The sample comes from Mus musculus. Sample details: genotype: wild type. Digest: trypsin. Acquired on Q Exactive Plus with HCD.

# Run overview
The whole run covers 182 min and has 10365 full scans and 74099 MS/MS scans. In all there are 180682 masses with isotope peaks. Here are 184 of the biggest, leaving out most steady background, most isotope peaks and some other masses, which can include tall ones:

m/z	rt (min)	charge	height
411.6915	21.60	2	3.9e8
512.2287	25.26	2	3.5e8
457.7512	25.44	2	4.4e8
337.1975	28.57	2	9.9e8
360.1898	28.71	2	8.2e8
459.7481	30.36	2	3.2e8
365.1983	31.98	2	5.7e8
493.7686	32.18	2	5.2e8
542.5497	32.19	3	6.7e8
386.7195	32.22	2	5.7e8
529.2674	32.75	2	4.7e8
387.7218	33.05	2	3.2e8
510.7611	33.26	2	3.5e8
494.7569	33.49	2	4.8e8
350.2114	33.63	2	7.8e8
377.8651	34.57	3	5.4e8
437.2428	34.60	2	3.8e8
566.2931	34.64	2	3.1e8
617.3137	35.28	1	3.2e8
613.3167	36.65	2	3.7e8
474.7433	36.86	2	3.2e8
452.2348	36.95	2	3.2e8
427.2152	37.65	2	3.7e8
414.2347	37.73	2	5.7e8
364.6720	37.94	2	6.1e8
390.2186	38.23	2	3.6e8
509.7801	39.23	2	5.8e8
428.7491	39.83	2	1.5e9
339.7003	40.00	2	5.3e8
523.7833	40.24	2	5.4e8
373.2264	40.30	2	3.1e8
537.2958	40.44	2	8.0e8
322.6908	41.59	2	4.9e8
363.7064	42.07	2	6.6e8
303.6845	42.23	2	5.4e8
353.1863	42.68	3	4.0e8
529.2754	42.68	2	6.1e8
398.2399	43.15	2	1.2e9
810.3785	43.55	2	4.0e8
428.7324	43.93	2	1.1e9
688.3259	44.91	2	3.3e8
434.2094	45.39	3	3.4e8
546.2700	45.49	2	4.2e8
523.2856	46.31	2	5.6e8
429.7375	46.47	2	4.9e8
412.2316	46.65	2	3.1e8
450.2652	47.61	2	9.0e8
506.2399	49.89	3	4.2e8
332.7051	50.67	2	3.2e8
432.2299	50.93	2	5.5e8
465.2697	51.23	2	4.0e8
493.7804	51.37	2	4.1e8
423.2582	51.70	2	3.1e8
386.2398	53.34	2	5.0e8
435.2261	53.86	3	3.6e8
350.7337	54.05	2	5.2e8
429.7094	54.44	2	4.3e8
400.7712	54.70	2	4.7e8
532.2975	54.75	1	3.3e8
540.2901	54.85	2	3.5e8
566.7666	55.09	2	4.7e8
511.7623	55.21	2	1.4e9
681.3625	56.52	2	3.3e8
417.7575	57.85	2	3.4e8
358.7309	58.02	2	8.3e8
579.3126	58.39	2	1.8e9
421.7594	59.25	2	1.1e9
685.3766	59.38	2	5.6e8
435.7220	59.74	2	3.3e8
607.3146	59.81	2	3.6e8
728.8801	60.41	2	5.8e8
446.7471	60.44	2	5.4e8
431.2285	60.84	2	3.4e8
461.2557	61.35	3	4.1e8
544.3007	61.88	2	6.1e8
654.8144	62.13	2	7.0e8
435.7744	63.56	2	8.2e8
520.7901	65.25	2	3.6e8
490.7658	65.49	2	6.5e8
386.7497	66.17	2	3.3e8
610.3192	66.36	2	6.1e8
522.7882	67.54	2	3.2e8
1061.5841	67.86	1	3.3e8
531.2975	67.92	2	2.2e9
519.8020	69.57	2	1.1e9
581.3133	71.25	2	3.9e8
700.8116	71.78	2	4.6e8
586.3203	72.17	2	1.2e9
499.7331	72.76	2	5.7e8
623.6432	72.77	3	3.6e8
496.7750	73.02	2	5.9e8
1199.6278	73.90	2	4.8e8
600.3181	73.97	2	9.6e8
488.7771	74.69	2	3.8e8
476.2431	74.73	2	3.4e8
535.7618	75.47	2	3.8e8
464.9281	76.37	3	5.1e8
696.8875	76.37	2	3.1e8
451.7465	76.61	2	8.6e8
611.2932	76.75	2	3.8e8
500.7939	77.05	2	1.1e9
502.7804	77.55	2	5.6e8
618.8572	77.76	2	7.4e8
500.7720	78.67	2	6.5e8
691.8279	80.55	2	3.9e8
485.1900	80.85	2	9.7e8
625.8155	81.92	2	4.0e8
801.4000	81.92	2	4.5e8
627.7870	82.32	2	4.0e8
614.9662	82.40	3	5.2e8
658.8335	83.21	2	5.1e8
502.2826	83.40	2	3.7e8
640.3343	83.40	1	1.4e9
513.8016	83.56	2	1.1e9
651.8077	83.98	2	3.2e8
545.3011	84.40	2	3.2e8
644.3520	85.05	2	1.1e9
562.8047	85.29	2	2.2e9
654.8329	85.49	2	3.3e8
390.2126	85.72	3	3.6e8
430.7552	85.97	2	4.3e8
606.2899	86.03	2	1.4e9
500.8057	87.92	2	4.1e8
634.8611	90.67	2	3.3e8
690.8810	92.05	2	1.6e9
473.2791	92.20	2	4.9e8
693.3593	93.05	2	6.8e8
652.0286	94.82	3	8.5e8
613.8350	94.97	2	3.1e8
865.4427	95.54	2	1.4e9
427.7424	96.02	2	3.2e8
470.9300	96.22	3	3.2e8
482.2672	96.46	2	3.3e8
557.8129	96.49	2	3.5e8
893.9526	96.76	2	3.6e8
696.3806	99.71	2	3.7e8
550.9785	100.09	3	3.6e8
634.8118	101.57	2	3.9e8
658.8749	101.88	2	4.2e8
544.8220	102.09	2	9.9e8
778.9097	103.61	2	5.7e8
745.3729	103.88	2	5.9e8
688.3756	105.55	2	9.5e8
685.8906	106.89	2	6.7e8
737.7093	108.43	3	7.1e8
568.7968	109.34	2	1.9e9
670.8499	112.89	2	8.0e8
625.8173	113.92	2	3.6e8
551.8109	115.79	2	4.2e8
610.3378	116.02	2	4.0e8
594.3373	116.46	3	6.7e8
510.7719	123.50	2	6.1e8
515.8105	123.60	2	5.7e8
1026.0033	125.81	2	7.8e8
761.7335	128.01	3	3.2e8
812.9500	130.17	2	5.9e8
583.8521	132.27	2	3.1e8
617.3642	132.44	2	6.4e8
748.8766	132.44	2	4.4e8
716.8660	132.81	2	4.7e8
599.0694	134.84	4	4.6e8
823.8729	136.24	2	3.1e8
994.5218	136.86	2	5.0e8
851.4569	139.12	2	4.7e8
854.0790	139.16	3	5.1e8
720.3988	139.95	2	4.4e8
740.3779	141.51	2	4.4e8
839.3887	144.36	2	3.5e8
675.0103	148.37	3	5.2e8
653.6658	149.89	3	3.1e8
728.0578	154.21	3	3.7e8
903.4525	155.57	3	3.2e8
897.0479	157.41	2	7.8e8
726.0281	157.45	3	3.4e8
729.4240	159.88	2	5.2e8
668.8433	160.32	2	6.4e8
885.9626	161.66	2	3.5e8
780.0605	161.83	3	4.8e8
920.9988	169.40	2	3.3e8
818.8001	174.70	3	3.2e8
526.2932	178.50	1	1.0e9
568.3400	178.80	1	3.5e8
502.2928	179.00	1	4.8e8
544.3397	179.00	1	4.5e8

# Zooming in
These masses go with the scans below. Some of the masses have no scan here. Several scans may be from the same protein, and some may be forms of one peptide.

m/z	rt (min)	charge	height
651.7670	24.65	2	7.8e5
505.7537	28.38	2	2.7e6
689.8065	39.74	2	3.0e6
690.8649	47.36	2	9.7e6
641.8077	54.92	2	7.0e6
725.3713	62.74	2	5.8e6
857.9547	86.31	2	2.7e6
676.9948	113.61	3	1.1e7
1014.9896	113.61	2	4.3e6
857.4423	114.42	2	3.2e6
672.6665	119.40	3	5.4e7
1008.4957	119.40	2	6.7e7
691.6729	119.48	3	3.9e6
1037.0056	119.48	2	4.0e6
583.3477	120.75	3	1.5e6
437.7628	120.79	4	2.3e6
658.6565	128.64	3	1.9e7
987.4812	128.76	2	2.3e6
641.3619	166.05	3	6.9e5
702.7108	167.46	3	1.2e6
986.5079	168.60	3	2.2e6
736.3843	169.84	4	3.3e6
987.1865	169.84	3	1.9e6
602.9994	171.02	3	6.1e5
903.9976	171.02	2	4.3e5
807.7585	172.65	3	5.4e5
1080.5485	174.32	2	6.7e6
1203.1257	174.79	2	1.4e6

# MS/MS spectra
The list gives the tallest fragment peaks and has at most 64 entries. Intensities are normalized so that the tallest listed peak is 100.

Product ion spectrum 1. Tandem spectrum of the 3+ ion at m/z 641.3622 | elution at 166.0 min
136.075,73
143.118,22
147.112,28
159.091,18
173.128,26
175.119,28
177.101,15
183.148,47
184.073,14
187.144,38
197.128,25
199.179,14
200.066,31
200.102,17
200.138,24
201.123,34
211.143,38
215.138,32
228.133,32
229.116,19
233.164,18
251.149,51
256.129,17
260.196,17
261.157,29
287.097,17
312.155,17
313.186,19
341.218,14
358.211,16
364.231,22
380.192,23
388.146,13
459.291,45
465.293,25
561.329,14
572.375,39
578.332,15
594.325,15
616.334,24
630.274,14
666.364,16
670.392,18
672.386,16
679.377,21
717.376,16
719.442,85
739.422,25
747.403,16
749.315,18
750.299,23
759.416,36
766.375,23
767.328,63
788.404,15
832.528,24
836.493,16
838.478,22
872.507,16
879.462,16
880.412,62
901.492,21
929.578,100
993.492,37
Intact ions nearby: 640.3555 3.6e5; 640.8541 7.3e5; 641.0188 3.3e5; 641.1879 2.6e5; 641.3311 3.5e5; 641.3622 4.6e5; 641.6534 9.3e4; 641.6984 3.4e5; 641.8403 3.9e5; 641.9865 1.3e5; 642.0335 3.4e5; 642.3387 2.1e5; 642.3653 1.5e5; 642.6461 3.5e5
Candidate: [Carbamidomethyl]-DNTIEHLLPLFLAQLK
Certainty: 0.70
Next best: anything else (0.30)
Source protein: Serine/threonine-protein phosphatase 2A 65 kDa regulatory subunit A alpha isoform (Ppp2r1a, Q76MZ3), if the peptide is right
Ions assigned:
147.112,y1
260.196,y2
287.097,b2
313.186,int(LAQ)
358.211,int(PLF)
364.231,int(HLL)
380.192,int(IEH)
388.146,b3
459.291,y4
465.293,y8++
572.375,y5
630.274,b5
670.392,int(PLFLAQ)
719.442,y6
749.315,b6-H2O
750.299,b6-NH3
767.328,b6
832.528,y7
880.412,b7
929.578,y8
993.492,b8

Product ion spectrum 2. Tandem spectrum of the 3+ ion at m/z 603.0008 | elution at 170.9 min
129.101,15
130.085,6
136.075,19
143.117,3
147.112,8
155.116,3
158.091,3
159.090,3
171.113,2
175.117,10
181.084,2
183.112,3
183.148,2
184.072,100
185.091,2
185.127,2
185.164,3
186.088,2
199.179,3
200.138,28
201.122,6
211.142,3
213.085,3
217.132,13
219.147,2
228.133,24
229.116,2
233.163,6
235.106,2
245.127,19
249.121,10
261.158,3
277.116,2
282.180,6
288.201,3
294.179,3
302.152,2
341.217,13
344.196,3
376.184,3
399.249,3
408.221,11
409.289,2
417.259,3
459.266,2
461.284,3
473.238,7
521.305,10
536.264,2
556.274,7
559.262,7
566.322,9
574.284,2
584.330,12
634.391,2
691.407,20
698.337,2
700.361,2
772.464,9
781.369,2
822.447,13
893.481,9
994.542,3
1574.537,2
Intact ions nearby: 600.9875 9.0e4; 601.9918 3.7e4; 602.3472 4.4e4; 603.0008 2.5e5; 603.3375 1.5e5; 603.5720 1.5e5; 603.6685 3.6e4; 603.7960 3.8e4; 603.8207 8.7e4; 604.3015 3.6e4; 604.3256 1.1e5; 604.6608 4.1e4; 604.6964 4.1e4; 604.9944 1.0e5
Candidate: NLIPFVETAMGLLNFK
Certainty: 0.99
Source protein: Citramalyl-CoA lyase, mitochondrial (Clybl, Q8R4N0)
Ions assigned:
129.101,y1-H2O
130.085,y1-NH3
147.112,y1
200.138,a2
228.133,b2
261.158,y4++
294.179,y2
302.152,int(MGL)
341.217,b3
344.196,int(PFV)
376.184,int(FVE)
408.221,y3
473.238,int(PFVE)
521.305,y4
574.284,int(PFVET)
634.391,y5
691.407,y6
822.447,y7
893.481,y8
994.542,y9

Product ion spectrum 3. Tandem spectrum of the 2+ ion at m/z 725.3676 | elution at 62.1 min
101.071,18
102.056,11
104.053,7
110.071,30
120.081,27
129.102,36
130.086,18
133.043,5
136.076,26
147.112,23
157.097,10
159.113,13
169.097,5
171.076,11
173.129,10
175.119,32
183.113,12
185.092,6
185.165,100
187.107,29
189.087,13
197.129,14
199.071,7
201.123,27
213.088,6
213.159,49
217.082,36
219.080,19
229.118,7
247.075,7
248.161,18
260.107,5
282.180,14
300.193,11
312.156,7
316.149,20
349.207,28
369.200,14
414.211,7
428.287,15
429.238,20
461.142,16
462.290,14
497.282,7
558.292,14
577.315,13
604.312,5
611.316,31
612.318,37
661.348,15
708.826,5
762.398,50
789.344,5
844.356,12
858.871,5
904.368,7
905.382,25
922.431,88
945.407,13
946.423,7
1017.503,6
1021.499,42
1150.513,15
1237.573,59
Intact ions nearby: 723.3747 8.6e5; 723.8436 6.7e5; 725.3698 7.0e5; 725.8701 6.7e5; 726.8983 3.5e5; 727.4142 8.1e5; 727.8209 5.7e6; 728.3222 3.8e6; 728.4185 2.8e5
Candidate: VLSEVC[Carbamidomethyl]GQDITTK
Certainty: 0.99
Source protein: Serine/threonine-protein phosphatase 2A 65 kDa regulatory subunit A alpha isoform (Ppp2r1a, Q76MZ3)
Ions assigned:
101.071,imm Q
102.056,imm E
129.102,y1-H2O
130.086,y1-NH3
133.043,imm C(cam)
147.112,y1
173.129,int(LS-CO)
183.113,int(LS-H2O)
185.165,a2
189.087,int(SE-CO)
199.071,int(SE-H2O)
201.123,int(LS)
213.159,b2
217.082,int(SE)
229.118,int(EV)
248.161,y2
260.107,int(VC[Carbamidomethyl])
282.180,b3-H2O
300.193,b3
316.149,int(SEV)
349.207,y3
429.238,b4
461.142,int(C[Carbamidomethyl]GQD)
462.290,y4
577.315,y5
762.398,y7
922.431,y8
1021.499,y9
1237.573,y11

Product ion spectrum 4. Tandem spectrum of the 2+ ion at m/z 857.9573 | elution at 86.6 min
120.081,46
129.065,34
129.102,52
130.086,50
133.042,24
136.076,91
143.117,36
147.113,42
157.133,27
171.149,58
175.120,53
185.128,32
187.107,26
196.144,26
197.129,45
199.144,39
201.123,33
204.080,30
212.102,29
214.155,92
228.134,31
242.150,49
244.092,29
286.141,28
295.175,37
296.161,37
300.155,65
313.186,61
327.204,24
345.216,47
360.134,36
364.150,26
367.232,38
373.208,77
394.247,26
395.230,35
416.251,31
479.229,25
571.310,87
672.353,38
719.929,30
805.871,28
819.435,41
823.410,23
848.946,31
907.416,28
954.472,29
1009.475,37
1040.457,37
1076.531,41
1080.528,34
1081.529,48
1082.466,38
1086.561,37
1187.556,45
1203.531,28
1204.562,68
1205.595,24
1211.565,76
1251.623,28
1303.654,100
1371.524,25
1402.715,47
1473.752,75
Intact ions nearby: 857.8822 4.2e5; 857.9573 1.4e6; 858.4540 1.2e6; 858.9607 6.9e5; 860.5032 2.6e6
Candidate: QIAVVQEQFTPTPEK
Certainty: 0.99
Source protein: Citramalyl-CoA lyase, mitochondrial (Clybl, Q8R4N0)
Ions assigned:
120.081,imm F
129.102,y1-H2O
130.086,y1-NH3
147.113,y1
157.133,int(IA-CO)
171.149,int(VV-CO)
185.128,int(IA)
199.144,int(VV)
214.155,a2
228.134,int(VQ)
242.150,b2
295.175,b3-H2O
296.161,b3-NH3
300.155,int(TPT)
313.186,b3
327.204,int(VVQ)
373.208,y3
394.247,b4-H2O
395.230,b4-NH3
571.310,y5
672.353,y6
819.435,y7
848.946,precursor-H2O++
1076.531,y9
1187.556,y10-NH3
1204.562,y10
1303.654,y11
1402.715,y12
1473.752,y13

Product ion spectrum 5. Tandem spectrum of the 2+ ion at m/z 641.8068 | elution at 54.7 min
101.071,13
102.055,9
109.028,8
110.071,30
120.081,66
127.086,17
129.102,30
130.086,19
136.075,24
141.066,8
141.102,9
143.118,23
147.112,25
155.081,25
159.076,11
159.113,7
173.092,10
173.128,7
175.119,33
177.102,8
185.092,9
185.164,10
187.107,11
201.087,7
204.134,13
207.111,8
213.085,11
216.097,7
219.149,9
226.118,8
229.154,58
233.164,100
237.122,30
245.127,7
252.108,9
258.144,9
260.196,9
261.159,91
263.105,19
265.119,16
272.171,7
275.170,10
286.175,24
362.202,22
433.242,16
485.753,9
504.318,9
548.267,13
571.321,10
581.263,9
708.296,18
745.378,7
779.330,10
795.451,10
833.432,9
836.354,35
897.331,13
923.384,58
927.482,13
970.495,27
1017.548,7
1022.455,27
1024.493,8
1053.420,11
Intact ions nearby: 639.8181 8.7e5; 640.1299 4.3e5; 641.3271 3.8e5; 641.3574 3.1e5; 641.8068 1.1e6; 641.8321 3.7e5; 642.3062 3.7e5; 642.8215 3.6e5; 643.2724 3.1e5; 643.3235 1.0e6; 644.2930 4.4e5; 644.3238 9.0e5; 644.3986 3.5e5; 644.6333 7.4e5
Candidate: unidentified

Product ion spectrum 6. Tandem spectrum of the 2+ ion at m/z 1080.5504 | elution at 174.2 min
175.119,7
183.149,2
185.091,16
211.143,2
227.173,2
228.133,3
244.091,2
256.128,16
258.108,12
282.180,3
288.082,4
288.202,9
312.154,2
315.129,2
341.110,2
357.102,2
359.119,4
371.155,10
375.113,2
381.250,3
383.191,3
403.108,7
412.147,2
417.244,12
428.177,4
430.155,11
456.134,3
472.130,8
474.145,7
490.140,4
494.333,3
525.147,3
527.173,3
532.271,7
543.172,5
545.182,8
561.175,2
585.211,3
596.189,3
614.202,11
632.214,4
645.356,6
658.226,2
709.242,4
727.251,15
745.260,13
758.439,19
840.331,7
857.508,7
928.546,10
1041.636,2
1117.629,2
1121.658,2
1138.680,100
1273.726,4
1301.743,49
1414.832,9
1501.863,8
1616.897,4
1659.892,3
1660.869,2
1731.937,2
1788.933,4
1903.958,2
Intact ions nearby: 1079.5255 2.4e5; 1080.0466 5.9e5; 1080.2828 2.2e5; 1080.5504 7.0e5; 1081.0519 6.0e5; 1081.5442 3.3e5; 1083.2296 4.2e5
Candidate: [Carbamyl]-AAADGDDSLYPIAVLIDELR
Certainty: 0.70
Next best: anything else (0.30)
Source protein: Serine/threonine-protein phosphatase 2A 65 kDa regulatory subunit A alpha isoform (Ppp2r1a, Q76MZ3), if the peptide is right
Ions assigned:
175.119,y1
183.149,int(PI-CO)
211.143,int(PI)
227.173,int(LI)
244.091,int(ADG)
258.108,int(AAD)
282.180,int(PIA)
288.082,int(DGD)
288.202,y2
315.129,int(AADG)
359.119,int(ADGD)
375.113,int(GDDS)
381.250,int(PIAV)
403.108,int(DGDD)
417.244,y3
494.333,int(PIAVL)
532.271,y4
645.356,y5
758.439,y6
857.508,y7
928.546,y8
1041.636,y9
1121.658,y10-NH3
1138.680,y10
1301.743,y11
1414.832,y12
1501.863,y13
1616.897,y14
1788.933,y16
1903.958,y17

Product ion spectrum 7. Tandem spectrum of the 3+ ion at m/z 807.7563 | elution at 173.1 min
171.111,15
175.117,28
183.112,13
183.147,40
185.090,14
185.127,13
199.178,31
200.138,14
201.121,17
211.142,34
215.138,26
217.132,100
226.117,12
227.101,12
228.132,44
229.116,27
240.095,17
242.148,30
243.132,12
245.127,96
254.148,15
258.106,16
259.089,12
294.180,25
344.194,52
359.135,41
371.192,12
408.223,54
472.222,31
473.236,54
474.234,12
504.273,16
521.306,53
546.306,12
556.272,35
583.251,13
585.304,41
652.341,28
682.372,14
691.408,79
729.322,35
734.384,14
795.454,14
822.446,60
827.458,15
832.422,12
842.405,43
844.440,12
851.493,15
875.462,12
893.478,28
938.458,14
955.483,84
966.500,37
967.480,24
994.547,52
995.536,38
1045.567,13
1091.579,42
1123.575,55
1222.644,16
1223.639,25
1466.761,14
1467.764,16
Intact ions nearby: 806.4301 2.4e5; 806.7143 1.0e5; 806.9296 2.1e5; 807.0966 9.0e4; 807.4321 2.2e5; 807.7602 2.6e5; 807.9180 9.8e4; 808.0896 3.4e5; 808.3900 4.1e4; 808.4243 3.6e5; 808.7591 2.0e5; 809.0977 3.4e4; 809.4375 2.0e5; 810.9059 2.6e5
Against scan 2, the neutral mass is about 614.27 Da heavier. Shared peaks include scan 2's y2, y3, y4, y6, y7, y8 and y9. Shifted by that mass: scan 2's b2 to 842.405 (b7 here), b3 to 955.483 (b8 here).
Candidate: LEQPM[Oxidation]NLIPFVETAMGLLNFK
Certainty: 0.99
Source protein: Citramalyl-CoA lyase, mitochondrial (Clybl, Q8R4N0)
Ions assigned:
215.138,a2
243.132,b2
294.180,y2
344.194,int(PFV)
359.135,int(PM[Oxidation]N)
371.192,b3
408.223,y3
472.222,int(PM[Oxidation]NL)
473.236,int(PFVE)
504.273,y4-NH3
521.306,y4
585.304,int(PM[Oxidation]NLI)
691.408,y6
729.322,b6
822.446,y7
842.405,b7
893.478,y8
938.458,b8-NH3
955.483,b8
994.547,y9
1123.575,y10
1222.644,y11
1466.761,y13
1467.764,y13 isotope

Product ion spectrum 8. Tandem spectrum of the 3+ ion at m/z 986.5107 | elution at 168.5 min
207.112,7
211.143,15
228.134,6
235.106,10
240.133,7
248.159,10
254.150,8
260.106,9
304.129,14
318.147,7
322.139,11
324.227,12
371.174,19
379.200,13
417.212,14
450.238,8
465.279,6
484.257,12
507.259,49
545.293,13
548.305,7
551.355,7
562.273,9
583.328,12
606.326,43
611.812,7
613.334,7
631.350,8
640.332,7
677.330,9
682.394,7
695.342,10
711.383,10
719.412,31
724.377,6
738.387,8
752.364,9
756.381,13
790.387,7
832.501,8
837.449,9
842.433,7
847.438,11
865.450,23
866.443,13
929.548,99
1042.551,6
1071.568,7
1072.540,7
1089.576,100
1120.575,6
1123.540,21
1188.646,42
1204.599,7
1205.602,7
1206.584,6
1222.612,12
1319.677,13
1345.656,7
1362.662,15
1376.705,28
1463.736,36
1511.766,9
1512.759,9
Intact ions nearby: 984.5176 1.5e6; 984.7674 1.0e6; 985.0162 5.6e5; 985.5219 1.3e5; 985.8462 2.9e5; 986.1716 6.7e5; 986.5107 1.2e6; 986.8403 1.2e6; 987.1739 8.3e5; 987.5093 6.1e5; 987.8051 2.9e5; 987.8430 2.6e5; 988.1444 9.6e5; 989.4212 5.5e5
Candidate: YASILM[Oxidation]GISNGVGTLSGMVC[Carbamidomethyl]PIIVGAMTK isolated at M+1
Certainty: 0.98
Source protein: Vesicular glutamate transporter 1 (Slc17a7, Q3TXX4) (or a close relative)
Ions assigned:
207.112,a2
211.143,int(PI)
228.134,int(VGA)
235.106,b2
248.159,y2
260.106,int(VC[Carbamidomethyl])
304.129,b3-H2O
318.147,int(LM[Oxidation]G)
322.139,b3
324.227,int(PII)
371.174,int(C[Carbamidomethyl]PI)
379.200,y3
417.212,b4-H2O
450.238,y4
465.279,y9++
484.257,int(C[Carbamidomethyl]PII)
507.259,y5
545.293,y10++
548.305,b5
551.355,int(PIIVGA)
606.326,y6
677.330,b6-H2O
695.342,b6
719.412,y7
752.364,b7
832.501,y8
837.449,a8
847.438,b8-H2O
865.450,b8
929.548,y9
1071.568,y10-H2O
1072.540,y10-NH3
1089.576,y10
1123.540,b11
1188.646,y11
1204.599,b12-H2O
1205.602,b12-H2O isotope
1222.612,b12
1319.677,y12
1362.662,b14-H2O
1376.705,y13
1463.736,y14

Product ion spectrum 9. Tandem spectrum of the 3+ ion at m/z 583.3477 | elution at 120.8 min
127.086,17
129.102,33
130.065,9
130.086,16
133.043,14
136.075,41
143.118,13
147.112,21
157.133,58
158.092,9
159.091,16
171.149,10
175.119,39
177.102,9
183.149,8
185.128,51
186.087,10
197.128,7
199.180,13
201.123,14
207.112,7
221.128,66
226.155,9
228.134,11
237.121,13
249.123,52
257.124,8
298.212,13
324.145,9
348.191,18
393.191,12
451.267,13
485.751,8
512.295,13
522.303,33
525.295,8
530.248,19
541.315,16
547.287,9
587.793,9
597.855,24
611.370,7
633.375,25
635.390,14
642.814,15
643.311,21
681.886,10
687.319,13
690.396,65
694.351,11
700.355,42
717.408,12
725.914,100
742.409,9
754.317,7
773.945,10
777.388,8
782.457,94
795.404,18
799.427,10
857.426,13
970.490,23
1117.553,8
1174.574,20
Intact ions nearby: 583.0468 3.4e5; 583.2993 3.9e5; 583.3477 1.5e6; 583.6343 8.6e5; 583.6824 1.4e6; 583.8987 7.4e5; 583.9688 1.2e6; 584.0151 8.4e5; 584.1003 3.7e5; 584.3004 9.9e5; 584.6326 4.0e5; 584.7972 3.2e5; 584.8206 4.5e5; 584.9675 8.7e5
Candidate: ALLANALTSALRLHQR
Certainty: 0.90
Source protein: Transmembrane protein 33 (Tmem33, Q9CR67)
Ions assigned:
157.133,a2
158.092,y1-NH3
175.119,y1
185.128,b2
257.124,int(ANA)
298.212,b3
541.315,y9++
597.855,y10++
633.375,y11++
681.886,y12-NH3++
690.396,y12++
725.914,y13++
773.945,y14-NH3++
782.457,y14++

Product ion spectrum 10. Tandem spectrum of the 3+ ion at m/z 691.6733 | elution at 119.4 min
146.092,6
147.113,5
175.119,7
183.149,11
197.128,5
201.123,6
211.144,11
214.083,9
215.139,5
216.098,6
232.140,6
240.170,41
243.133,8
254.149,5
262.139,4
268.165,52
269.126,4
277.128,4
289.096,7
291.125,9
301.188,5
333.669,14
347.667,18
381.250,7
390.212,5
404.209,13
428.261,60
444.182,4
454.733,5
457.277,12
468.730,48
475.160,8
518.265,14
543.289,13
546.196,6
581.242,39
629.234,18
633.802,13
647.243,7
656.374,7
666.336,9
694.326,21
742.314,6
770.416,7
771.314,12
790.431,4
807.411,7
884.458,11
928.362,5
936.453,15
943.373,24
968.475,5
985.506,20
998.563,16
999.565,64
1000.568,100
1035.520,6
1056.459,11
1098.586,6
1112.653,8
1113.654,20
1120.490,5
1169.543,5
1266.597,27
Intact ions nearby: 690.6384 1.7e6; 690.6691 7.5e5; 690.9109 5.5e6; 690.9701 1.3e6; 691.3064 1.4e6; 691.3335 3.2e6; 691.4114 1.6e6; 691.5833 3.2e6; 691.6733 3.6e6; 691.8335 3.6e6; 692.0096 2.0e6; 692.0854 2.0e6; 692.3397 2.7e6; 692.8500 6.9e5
Candidate: [Carbamidomethyl]-AC[Carbamidomethyl]ADATLSQITNNIDPVGR
Certainty: 0.85
Next best: anything else (0.15)
Source protein: Guanine nucleotide-binding protein G(I)/G(S)/G(T) subunit beta-1 (Gnb1, P62874)
Ions assigned:
175.119,y1
232.140,y2
254.149,int(PVG)
289.096,b2
428.261,y4
475.160,b4
543.289,y5
546.196,b5
629.234,b6-H2O
647.243,b6
656.374,y6
742.314,b7-H2O
770.416,y7
884.458,y8
968.475,y9-NH3
985.506,y9
1098.586,y10

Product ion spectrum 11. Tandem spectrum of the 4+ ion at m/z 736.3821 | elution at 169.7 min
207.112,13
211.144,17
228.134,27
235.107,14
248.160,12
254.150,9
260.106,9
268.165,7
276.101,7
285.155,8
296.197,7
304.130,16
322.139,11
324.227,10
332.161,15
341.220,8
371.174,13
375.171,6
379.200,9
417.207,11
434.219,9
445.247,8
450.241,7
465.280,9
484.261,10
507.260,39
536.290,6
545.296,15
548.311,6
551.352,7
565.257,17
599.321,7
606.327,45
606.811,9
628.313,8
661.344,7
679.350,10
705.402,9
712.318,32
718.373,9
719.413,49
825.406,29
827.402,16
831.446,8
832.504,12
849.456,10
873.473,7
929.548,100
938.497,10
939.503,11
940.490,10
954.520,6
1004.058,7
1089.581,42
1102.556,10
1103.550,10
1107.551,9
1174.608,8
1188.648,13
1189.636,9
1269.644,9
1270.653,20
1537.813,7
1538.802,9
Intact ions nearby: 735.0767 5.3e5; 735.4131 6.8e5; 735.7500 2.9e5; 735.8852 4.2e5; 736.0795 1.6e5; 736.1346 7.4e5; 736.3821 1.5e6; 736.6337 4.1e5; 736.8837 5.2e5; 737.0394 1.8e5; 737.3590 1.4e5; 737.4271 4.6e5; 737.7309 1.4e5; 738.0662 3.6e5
Candidate: YASILMGISNGVGTLSGMVC[Carbamidomethyl]PIIVGAMTK isolated at M+2
Certainty: 0.85
Next best: YASILMGISN[Deamidated]GVGTLSGMVC[Carbamidomethyl]PIIVGAMTK isolated at M+1 (0.10)
Source protein: Vesicular glutamate transporter 1 (Slc17a7, Q3TXX4) (or a close relative)
Ions assigned for the leading candidate:
207.112,a2
211.144,int(PI)
228.134,int(VGA)
235.107,b2
248.160,y2
260.106,int(VC[Carbamidomethyl])
276.101,int(SGM)
304.130,b3-H2O
322.139,b3
324.227,int(PII)
341.220,int(IVGA)
371.174,int(C[Carbamidomethyl]PI)
375.171,int(SGMV)
379.200,y3
417.207,b4-H2O
445.247,int(SILM)
450.241,y4
465.280,y9++
484.261,int(C[Carbamidomethyl]PII)
507.260,y5
536.290,y10-H2O++
545.296,y10++
548.311,b5
551.352,int(PIIVGA)
606.327,y6
661.344,b6-H2O
679.350,b6
719.413,y7
831.446,b8-H2O
832.504,y8
849.456,b8
929.548,y9
1089.581,y10
1107.551,b11
1188.648,y11

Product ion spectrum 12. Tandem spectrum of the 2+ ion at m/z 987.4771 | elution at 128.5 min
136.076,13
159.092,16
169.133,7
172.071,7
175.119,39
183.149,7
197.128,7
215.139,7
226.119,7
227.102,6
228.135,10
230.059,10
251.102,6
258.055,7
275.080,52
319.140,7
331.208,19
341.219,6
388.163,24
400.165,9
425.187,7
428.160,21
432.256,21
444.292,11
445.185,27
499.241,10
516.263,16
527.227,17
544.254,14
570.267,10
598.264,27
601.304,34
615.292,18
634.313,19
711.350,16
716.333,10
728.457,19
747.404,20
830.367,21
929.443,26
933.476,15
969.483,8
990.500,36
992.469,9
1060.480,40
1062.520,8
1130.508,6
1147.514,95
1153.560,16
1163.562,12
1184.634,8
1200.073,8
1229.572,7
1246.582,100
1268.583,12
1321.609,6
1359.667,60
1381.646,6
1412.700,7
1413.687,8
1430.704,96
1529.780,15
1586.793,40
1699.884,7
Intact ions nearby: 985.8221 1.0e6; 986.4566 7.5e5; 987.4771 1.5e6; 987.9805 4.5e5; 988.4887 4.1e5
Candidate: C[Carbamidomethyl]NLGVAIVSMVNN[Deamidated]STTHR
Certainty: 0.98
Source protein: Vesicular glutamate transporter 1 (Slc17a7, Q3TXX4)
Ions assigned:
175.119,y1
228.135,int(NL)
258.055,b2-NH3
275.080,b2
341.219,int(LGVA)
388.163,b3
428.160,b4-NH3
445.185,b4
516.263,a5
527.227,b5-NH3
544.254,b5
598.264,b6-NH3
601.304,y5
615.292,b6
711.350,b7-NH3
716.333,y6
830.367,y7
929.443,y8
1060.480,y9
1147.514,y10
1246.582,y11
1359.667,y12
1412.700,y13-H2O
1413.687,y13-NH3
1430.704,y13
1529.780,y14
1586.793,y15
1699.884,y16

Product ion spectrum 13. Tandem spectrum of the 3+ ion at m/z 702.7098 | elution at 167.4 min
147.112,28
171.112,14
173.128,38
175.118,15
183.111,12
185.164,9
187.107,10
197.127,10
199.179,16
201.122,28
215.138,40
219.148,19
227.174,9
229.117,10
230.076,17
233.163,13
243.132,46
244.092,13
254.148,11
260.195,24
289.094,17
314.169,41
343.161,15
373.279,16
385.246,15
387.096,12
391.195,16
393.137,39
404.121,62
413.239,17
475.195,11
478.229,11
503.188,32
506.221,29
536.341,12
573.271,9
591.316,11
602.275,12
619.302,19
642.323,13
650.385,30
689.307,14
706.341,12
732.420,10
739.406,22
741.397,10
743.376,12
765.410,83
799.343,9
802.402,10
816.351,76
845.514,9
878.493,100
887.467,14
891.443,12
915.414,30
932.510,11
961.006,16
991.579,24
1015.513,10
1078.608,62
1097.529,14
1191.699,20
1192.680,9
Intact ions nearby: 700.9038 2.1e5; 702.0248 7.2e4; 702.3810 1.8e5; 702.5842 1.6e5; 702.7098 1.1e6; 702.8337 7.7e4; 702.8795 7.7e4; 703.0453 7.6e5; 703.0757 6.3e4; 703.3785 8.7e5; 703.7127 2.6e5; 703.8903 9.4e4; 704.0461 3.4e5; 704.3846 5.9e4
Candidate: LEAVC[Carbamidomethyl]QDVLSLLDNYLIK
Certainty: 0.99
Source protein: 14-3-3 protein gamma (Ywhag, P61982)
Ions assigned:
147.112,y1
171.112,int(AV)
173.128,int(LS-CO)
183.111,int(LS-H2O)
199.179,int(LL-CO)
201.122,int(LS)
215.138,a2
227.174,int(LL)
229.117,int(LD)
230.076,int(DN)
243.132,b2
244.092,int(QD)
260.195,y2
289.094,int(C[Carbamidomethyl]Q)
314.169,b3
343.161,int(QDV)
373.279,y3
391.195,int(NYL)
393.137,int(DNY)
404.121,int(C[Carbamidomethyl]QD)
413.239,b4
503.188,int(VC[Carbamidomethyl]QD)
506.221,int(LDNY)
536.341,y4
573.271,b5
650.385,y5
765.410,y6
816.351,b7
878.493,y7
915.414,b8
991.579,y8
1078.608,y9
1097.529,b10-H2O
1191.699,y10

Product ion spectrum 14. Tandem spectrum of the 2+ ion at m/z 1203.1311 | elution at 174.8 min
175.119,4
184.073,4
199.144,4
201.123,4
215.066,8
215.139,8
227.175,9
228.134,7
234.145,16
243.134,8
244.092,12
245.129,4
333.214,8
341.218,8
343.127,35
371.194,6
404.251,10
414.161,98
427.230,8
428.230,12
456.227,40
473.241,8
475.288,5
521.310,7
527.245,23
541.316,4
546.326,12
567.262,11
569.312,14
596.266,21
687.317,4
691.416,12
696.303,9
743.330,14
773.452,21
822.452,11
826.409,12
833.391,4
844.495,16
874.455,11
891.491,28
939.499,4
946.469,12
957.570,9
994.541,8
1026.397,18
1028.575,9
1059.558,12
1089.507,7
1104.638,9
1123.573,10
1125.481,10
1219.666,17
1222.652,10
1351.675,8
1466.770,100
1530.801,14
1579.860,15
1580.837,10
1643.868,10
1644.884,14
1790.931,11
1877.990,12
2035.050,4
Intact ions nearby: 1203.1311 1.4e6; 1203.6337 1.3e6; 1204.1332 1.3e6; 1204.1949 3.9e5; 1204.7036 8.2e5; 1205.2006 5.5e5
Compared with scan 7, this peptide measures about 16.00 Da lighter. Recurring here: scan 7's b3, y4, y6, y7, y9, y10, y11 and y13. Shifted by that mass: scan 7's b7 to 826.409, b8 to 939.499.
Candidate: LEQPMNLIPFVETAMGLLNFK
Certainty: 0.99
Source protein: Citramalyl-CoA lyase, mitochondrial (Clybl, Q8R4N0)
Ions assigned:
215.139,a2
243.134,b2
341.218,int(NLI)
371.194,b3
456.227,int(PMNL)
473.241,int(PFVE)
521.310,y4
569.312,int(PMNLI)
691.416,y6
696.303,b6-NH3
822.452,y7
826.409,b7
939.499,b8
994.541,y9
1123.573,y10
1222.652,y11
1466.770,y13
1579.860,y14

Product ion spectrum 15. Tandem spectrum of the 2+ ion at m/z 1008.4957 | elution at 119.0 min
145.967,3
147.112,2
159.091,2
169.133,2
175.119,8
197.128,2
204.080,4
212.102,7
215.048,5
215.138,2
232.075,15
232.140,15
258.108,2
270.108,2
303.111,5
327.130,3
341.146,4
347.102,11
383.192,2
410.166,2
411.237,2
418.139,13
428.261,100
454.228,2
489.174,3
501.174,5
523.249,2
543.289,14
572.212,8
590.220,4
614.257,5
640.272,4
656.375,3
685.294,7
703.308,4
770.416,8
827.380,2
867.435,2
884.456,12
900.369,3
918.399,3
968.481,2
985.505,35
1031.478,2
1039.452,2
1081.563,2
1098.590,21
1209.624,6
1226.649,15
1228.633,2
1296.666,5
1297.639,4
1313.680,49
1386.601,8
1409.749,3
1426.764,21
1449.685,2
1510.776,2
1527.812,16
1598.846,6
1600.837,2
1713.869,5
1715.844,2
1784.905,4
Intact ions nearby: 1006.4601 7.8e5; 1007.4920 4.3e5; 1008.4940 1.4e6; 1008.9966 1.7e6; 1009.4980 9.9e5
Compared with scan 10, this peptide measures about 57.02 Da lighter. The peaks in common include that scan's y2, y4, y5, y6, y7, y8, y9 and y10. Moved by the same mass: scan 10's b2 to 232.075, b4 to 418.139, b5 to 489.174, b6 to 590.220.
Candidate: AC[Carbamidomethyl]ADATLSQITNNIDPVGR
Certainty: 0.99
Source protein: Guanine nucleotide-binding protein G(I)/G(S)/G(T) subunit beta-1 (Gnb1, P62874)
Ions assigned:
169.133,int(PV-CO)
175.119,y1
197.128,int(PV)
204.080,a2
215.138,int(TL)
232.075,b2
232.140,y2
258.108,int(ADA)
303.111,b3
347.102,int(C[Carbamidomethyl]AD)
411.237,y4-NH3
418.139,b4
428.261,y4
489.174,b5
543.289,y5
572.212,b6-H2O
590.220,b6
656.375,y6
685.294,b7-H2O
703.308,b7
770.416,y7
867.435,y8-NH3
884.456,y8
918.399,b9
968.481,y9-NH3
985.505,y9
1031.478,b10
1081.563,y10-NH3
1098.590,y10
1209.624,y11-NH3
1226.649,y11
1313.680,y12
1409.749,y13-NH3
1426.764,y13
1510.776,y14-NH3
1527.812,y14
1598.846,y15
1713.869,y16
1784.905,y17

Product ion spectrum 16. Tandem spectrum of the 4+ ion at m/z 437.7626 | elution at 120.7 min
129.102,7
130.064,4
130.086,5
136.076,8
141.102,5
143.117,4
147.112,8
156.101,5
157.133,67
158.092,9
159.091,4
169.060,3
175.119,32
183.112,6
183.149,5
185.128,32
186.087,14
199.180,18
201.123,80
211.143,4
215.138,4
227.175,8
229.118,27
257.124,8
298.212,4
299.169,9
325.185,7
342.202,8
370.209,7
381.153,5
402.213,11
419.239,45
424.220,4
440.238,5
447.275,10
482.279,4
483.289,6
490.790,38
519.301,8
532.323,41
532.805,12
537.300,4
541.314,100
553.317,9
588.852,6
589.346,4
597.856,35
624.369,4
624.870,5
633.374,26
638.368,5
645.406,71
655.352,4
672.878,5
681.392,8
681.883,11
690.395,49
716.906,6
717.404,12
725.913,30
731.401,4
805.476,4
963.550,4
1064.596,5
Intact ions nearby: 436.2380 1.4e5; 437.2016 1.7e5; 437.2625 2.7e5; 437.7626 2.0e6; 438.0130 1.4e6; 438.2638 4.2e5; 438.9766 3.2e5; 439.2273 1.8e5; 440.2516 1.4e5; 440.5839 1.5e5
The same neutral mass as scan 9, at another charge and at about the same time. The peaks in common include scan 9's b2, b3, y1, y9++, y10++, y11++, y12++ and y13++.
Candidate: ALLANALTSALRLHQR
Certainty: 0.99
Source protein: Transmembrane protein 33 (Tmem33, Q9CR67)
Ions assigned:
157.133,a2
158.092,y1-NH3
175.119,y1
185.128,b2
186.087,int(AN)
199.180,int(LL-CO)
215.138,int(LT)
227.175,int(LL)
257.124,int(ANA)
298.212,b3
299.169,int(LAN)
370.209,int(LANA)
440.238,y3
447.275,y7++
482.279,y8-NH3++
483.289,b5
490.790,y8++
532.805,y9-NH3++
537.300,b6-NH3
541.314,y9++
553.317,y4
588.852,y10-H2O++
597.856,y10++
624.369,y11-H2O++
624.870,y11-H2O++ isotope
633.374,y11++
681.392,y12-H2O++
681.883,y12-NH3++
690.395,y12++
716.906,y13-H2O++
717.404,y13-NH3++
725.913,y13++
805.476,y6-NH3
963.550,y8-NH3
1064.596,y9-NH3

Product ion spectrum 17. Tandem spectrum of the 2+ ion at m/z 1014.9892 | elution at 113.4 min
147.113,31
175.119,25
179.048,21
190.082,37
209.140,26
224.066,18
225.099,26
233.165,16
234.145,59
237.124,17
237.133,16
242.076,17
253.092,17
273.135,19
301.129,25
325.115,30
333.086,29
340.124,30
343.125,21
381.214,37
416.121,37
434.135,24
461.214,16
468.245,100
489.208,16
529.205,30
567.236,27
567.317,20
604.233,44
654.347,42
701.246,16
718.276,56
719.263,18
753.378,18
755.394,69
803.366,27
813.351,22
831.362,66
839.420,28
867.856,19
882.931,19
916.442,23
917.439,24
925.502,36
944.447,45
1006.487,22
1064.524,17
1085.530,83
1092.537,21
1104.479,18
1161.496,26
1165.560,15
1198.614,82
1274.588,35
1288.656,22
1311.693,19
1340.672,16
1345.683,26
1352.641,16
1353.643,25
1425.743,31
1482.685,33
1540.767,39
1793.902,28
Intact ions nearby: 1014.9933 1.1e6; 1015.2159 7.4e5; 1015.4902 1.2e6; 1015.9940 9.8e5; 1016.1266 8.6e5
Candidate: TYSHDNIIC[Carbamidomethyl]GITSVSFSK
Certainty: 0.99
Source protein: Guanine nucleotide-binding protein G(I)/G(S)/G(T) subunit beta-1 (Gnb1, P62874)
Ions assigned:
147.113,y1
225.099,int(SH)
234.145,y2
237.124,a2
253.092,int(HD)
340.124,int(SHD)
381.214,y3
461.214,a4
468.245,y4
489.208,b4
567.317,y5
604.233,b5
654.347,y6
701.246,b6-NH3
718.276,b6
755.394,y7
803.366,a7
813.351,b7-H2O
831.362,b7
839.420,y15++
882.931,y16++
925.502,y9
944.447,b8
1085.530,y10
1104.479,b9
1161.496,b10
1198.614,y11
1274.588,b11
1311.693,y12
1425.743,y13
1540.767,y14

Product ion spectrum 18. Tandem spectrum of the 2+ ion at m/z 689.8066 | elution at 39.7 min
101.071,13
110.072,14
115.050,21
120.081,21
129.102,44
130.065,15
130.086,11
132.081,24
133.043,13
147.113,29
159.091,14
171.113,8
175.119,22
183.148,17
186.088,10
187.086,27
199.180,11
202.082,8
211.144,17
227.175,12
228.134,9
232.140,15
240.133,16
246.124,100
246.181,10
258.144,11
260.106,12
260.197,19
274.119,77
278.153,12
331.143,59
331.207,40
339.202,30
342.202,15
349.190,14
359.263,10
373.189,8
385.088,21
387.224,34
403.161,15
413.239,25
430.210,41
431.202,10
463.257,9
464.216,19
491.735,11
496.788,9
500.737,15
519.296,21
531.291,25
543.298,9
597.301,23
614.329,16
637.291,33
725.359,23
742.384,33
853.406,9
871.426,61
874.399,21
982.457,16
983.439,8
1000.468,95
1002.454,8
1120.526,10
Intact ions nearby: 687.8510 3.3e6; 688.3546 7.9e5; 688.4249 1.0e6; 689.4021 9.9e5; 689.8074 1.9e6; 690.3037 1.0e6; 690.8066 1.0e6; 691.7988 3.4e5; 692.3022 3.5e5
Candidate: unknown

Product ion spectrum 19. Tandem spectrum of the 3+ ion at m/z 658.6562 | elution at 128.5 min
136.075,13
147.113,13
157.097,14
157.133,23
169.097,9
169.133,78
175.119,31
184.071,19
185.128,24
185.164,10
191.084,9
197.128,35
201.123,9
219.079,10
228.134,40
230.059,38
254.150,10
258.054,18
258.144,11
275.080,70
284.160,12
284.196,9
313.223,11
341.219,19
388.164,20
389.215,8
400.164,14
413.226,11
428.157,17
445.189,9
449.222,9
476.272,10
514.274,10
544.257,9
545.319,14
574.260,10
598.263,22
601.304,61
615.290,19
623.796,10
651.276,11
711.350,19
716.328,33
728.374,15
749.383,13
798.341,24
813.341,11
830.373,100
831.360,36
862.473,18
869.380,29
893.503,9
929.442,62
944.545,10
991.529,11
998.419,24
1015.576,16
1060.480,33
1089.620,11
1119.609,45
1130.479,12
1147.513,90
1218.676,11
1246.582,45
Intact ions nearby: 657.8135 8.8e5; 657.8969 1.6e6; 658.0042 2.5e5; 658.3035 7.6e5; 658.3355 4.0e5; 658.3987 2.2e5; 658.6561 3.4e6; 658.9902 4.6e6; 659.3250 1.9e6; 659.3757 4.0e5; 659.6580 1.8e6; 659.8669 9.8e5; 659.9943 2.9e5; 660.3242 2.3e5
The same neutral mass as scan 12, at another charge and at about the same time. Shared peaks include that scan's y1, y5, y6, y7, y8, y9, y10 and y11.
Candidate: C[Carbamidomethyl]NLGVAIVSMVNN[Deamidated]STTHR
Certainty: 0.98
Source protein: Vesicular glutamate transporter 1 (Slc17a7, Q3TXX4)
Ions assigned:
157.097,int(GV)
157.133,int(AI-CO)
175.119,y1
185.128,int(AI)
191.084,int(SM-CO)
219.079,int(SM)
228.134,int(NL)
258.054,b2-NH3
275.080,b2
284.196,int(VAI)
341.219,int(LGVA)
388.164,b3
413.226,y3
428.157,b4-NH3
445.189,b4
514.274,y4
544.257,b5
574.260,y10++
598.263,b6-NH3
601.304,y5
615.290,b6
623.796,y11++
711.350,b7-NH3
716.328,y6
728.374,b7
813.341,y7-NH3
830.373,y7
929.442,y8
1060.480,y9
1130.479,y10-NH3
1147.513,y10
1246.582,y11

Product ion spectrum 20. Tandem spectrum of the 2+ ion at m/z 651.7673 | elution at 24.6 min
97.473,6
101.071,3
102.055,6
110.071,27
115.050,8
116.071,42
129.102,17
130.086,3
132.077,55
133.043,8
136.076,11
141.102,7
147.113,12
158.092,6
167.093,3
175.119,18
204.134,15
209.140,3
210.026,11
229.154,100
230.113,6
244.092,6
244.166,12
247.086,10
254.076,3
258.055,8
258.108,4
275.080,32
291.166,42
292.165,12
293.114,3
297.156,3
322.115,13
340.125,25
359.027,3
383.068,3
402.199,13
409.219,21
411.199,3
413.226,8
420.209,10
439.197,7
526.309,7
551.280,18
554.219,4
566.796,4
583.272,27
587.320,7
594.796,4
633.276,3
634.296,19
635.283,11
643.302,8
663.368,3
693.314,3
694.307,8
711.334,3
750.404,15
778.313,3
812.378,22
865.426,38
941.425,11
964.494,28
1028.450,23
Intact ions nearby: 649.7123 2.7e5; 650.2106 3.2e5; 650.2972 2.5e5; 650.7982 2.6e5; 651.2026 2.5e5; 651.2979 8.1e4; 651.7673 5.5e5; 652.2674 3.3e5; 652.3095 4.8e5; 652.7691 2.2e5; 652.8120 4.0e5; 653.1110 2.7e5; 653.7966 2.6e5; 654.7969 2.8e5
Candidate: NC[Carbamidomethyl]SETQYE[Carbamidomethyl]SK
Certainty: 0.25
Next best: NC[Carbamidomethyl]SETQYESK[Carbamidomethyl] (0.05); anything else (0.70)
Source protein: 14-3-3 protein gamma (Ywhag, P61982), if the peptide is right
Ions assigned for the leading candidate:
101.071,imm Q
102.055,imm E
129.102,y1-H2O
130.086,y1-NH3
133.043,imm C(cam)
136.076,imm Y
147.113,y1
247.086,a2
258.055,b2-NH3
275.080,b2
402.199,y3-H2O
420.209,y3
583.272,y4
693.314,y5-H2O
694.307,y5-NH3
711.334,y5
812.378,y6
941.425,y7
1028.450,y8

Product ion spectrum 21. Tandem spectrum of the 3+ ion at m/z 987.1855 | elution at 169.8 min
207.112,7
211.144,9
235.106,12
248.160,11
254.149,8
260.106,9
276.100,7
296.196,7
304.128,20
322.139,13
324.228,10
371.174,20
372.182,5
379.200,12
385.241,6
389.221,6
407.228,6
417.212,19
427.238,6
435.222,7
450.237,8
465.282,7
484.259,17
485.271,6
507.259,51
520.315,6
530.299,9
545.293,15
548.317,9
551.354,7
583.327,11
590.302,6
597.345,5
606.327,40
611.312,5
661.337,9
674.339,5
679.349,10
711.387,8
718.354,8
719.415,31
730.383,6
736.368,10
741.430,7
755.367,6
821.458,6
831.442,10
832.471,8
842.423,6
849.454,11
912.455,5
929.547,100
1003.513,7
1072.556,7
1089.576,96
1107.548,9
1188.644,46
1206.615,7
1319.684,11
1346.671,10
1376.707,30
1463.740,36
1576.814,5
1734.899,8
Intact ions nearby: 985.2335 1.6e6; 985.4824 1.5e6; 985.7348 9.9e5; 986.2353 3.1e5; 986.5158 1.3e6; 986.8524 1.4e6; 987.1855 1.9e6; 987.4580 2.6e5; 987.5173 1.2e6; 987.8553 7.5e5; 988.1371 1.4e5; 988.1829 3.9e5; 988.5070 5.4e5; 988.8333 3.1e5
Candidate: YASILMGISNGVGTLSGM[Oxidation]VC[Carbamidomethyl]PIIVGAMTK isolated at M+3
Certainty: 0.85
Next best: anything else (0.15)
Source protein: Vesicular glutamate transporter 1 (Slc17a7, Q3TXX4) (or a close relative)
Ions assigned:
207.112,a2
211.144,int(PI)
235.106,b2
248.160,y2
260.106,int(VC[Carbamidomethyl])
304.128,b3-H2O
322.139,b3
324.228,int(PII)
371.174,int(C[Carbamidomethyl]PI)
379.200,y3
385.241,int(ASIL)
407.228,a4
417.212,b4-H2O
435.222,b4
450.237,y4
484.259,int(C[Carbamidomethyl]PII)
507.259,y5
530.299,b5-H2O
545.293,y10++
551.354,int(PIIVGA)
606.327,y6
661.337,b6-H2O
679.349,b6
718.354,b7-H2O
719.415,y7
736.368,b7
821.458,a8
831.442,b8-H2O
849.454,b8
929.547,y9
1072.556,y10-NH3
1089.576,y10
1107.548,b11
1188.644,y11
1206.615,b12
1346.671,b14-H2O

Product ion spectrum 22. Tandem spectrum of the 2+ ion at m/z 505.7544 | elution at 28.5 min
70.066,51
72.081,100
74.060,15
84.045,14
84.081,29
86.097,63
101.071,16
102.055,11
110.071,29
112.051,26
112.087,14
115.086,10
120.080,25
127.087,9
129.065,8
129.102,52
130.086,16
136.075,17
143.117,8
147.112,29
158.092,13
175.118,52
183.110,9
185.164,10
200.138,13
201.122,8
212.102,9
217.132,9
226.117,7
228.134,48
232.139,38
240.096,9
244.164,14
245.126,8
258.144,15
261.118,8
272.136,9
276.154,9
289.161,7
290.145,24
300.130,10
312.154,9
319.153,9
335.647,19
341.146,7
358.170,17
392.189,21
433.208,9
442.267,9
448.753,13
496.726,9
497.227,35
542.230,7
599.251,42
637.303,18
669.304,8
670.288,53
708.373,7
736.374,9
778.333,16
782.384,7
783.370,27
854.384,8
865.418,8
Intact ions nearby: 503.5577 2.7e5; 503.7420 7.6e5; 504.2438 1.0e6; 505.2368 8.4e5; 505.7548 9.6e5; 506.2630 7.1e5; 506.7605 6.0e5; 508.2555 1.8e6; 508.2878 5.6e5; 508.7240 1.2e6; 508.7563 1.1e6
Candidate: AGVLAGHDN[Deamidated]R
Certainty: 0.98
Source protein: Guanine nucleotide-binding protein G(I)/G(S)/G(T) subunit beta-1 (Gnb1, P62874) (or a close relative)
Ions assigned:
72.081,imm V
86.097,imm L/I
101.071,a2
110.071,imm H
112.087,imm R-NH3
129.065,b2
158.092,y1-NH3
175.118,y1
200.138,a3
228.134,b3
272.136,y2-H2O
290.145,y2
300.130,y5++
335.647,y6++
392.189,y7++
433.208,y8-NH3++
542.230,y4
599.251,y5
670.288,y6
783.370,y7
865.418,y8-NH3

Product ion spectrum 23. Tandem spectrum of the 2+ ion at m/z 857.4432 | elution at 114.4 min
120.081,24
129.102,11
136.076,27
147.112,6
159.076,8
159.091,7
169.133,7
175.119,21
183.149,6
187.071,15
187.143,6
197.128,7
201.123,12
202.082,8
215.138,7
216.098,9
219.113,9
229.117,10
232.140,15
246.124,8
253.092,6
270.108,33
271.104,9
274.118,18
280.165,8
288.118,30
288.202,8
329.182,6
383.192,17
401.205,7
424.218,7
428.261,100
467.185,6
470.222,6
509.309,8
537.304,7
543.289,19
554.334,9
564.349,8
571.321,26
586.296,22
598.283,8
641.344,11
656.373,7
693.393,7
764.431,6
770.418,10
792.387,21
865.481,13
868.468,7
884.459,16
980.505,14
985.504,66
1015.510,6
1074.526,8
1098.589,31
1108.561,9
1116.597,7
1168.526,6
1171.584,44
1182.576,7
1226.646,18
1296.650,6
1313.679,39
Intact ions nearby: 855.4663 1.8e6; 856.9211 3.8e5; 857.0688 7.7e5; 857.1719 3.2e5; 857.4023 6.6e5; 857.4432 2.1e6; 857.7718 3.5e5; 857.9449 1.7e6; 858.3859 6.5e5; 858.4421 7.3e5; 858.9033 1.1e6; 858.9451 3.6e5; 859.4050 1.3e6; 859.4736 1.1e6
Relative to scan 15, the neutral mass is about 302.11 Da lighter. Recurring here: scan 15's y5, y6, y7, y8, y9, y10, y11 and y12. Moved by the same mass: scan 15's b5 to 187.071 (b2 here), b6 to 288.118 (b3 here), b7 to 401.205 (b4 here).
Candidate: DATLSQITNNIDPVGR
Certainty: 0.99
Source protein: Guanine nucleotide-binding protein G(I)/G(S)/G(T) subunit beta-1 (Gnb1, P62874)
Ions assigned:
159.076,a2
169.133,int(PV-CO)
175.119,y1
187.071,b2
187.143,int(TL-CO)
197.128,int(PV)
201.123,int(LS)
215.138,int(TL)
216.098,int(SQ)
229.117,int(ID)
232.140,y2
270.108,b3-H2O
288.118,b3
329.182,int(LSQ)
383.192,b4-H2O
401.205,b4
428.261,y4
470.222,b5-H2O
543.289,y5
598.283,b6-H2O
656.373,y6
770.418,y7
884.459,y8
985.504,y9
1098.589,y10
1171.584,b11
1226.646,y11
1296.650,y12-NH3
1313.679,y12

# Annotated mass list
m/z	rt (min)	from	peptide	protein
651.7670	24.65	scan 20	NC[Carbamidomethyl]SETQYE[Carbamidomethyl]SK (only a guess)	Ywhag, if the peptide is right
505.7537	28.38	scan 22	AGVLAGHDN[Deamidated]R	Gnb1 (or a close relative)
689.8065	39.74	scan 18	no label	-
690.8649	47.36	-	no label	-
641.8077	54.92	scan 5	no label	-
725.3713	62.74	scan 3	VLSEVC[Carbamidomethyl]GQDITTK	Ppp2r1a
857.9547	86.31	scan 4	QIAVVQEQFTPTPEK	Clybl
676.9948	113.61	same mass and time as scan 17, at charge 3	TYSHDNIIC[Carbamidomethyl]GITSVSFSK	Gnb1
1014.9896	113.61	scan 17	TYSHDNIIC[Carbamidomethyl]GITSVSFSK	Gnb1
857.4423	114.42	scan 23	DATLSQITNNIDPVGR	Gnb1
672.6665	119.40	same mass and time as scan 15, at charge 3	AC[Carbamidomethyl]ADATLSQITNNIDPVGR	Gnb1
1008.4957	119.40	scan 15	AC[Carbamidomethyl]ADATLSQITNNIDPVGR	Gnb1
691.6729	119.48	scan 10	[Carbamidomethyl]-AC[Carbamidomethyl]ADATLSQITNNIDPVGR	Gnb1
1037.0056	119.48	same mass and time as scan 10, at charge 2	[Carbamidomethyl]-AC[Carbamidomethyl]ADATLSQITNNIDPVGR	Gnb1
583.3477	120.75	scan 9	ALLANALTSALRLHQR	Tmem33
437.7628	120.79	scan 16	ALLANALTSALRLHQR	Tmem33
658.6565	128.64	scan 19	C[Carbamidomethyl]NLGVAIVSMVNN[Deamidated]STTHR	Slc17a7
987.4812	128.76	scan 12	C[Carbamidomethyl]NLGVAIVSMVNN[Deamidated]STTHR	Slc17a7
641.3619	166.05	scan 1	[Carbamidomethyl]-DNTIEHLLPLFLAQLK (uncertain)	Ppp2r1a, if the peptide is right
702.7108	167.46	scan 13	LEAVC[Carbamidomethyl]QDVLSLLDNYLIK	Ywhag
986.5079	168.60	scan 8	YASILM[Oxidation]GISNGVGTLSGMVC[Carbamidomethyl]PIIVGAMTK isolated at M+1	Slc17a7 (or a close relative)
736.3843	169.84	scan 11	YASILMGISNGVGTLSGMVC[Carbamidomethyl]PIIVGAMTK isolated at M+2	Slc17a7 (or a close relative)
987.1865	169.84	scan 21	YASILMGISNGVGTLSGM[Oxidation]VC[Carbamidomethyl]PIIVGAMTK isolated at M+3	Slc17a7 (or a close relative)
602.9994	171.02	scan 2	NLIPFVETAMGLLNFK	Clybl
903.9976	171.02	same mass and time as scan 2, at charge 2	NLIPFVETAMGLLNFK	Clybl
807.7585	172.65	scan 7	LEQPM[Oxidation]NLIPFVETAMGLLNFK	Clybl
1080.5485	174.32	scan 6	[Carbamyl]-AAADGDDSLYPIAVLIDELR (uncertain)	Ppp2r1a, if the peptide is right
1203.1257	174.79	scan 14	LEQPMNLIPFVETAMGLLNFK	Clybl

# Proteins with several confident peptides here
- Scans 2, 4, 7 and 14: 3 peptides of Citramalyl-CoA lyase, mitochondrial (Clybl, Q8R4N0). These scans cover residues 158-178 and 274-288 of its 338 residues.
- Scans 8, 11, 12, 19 and 21: 2 peptides of Vesicular glutamate transporter 1 (Slc17a7, Q3TXX4). These scans cover residues 81-98 and 433-461 of its 560 residues. 1 of the peptides could also come from a close relative.
- Scans 10, 15, 17, 22 and 23: 4 peptides of Guanine nucleotide-binding protein G(I)/G(S)/G(T) subunit beta-1 (Gnb1, P62874). These scans cover residues 24-42, 263-280 and 305-314 of its 340 residues. 1 of the peptides could also come from a close relative.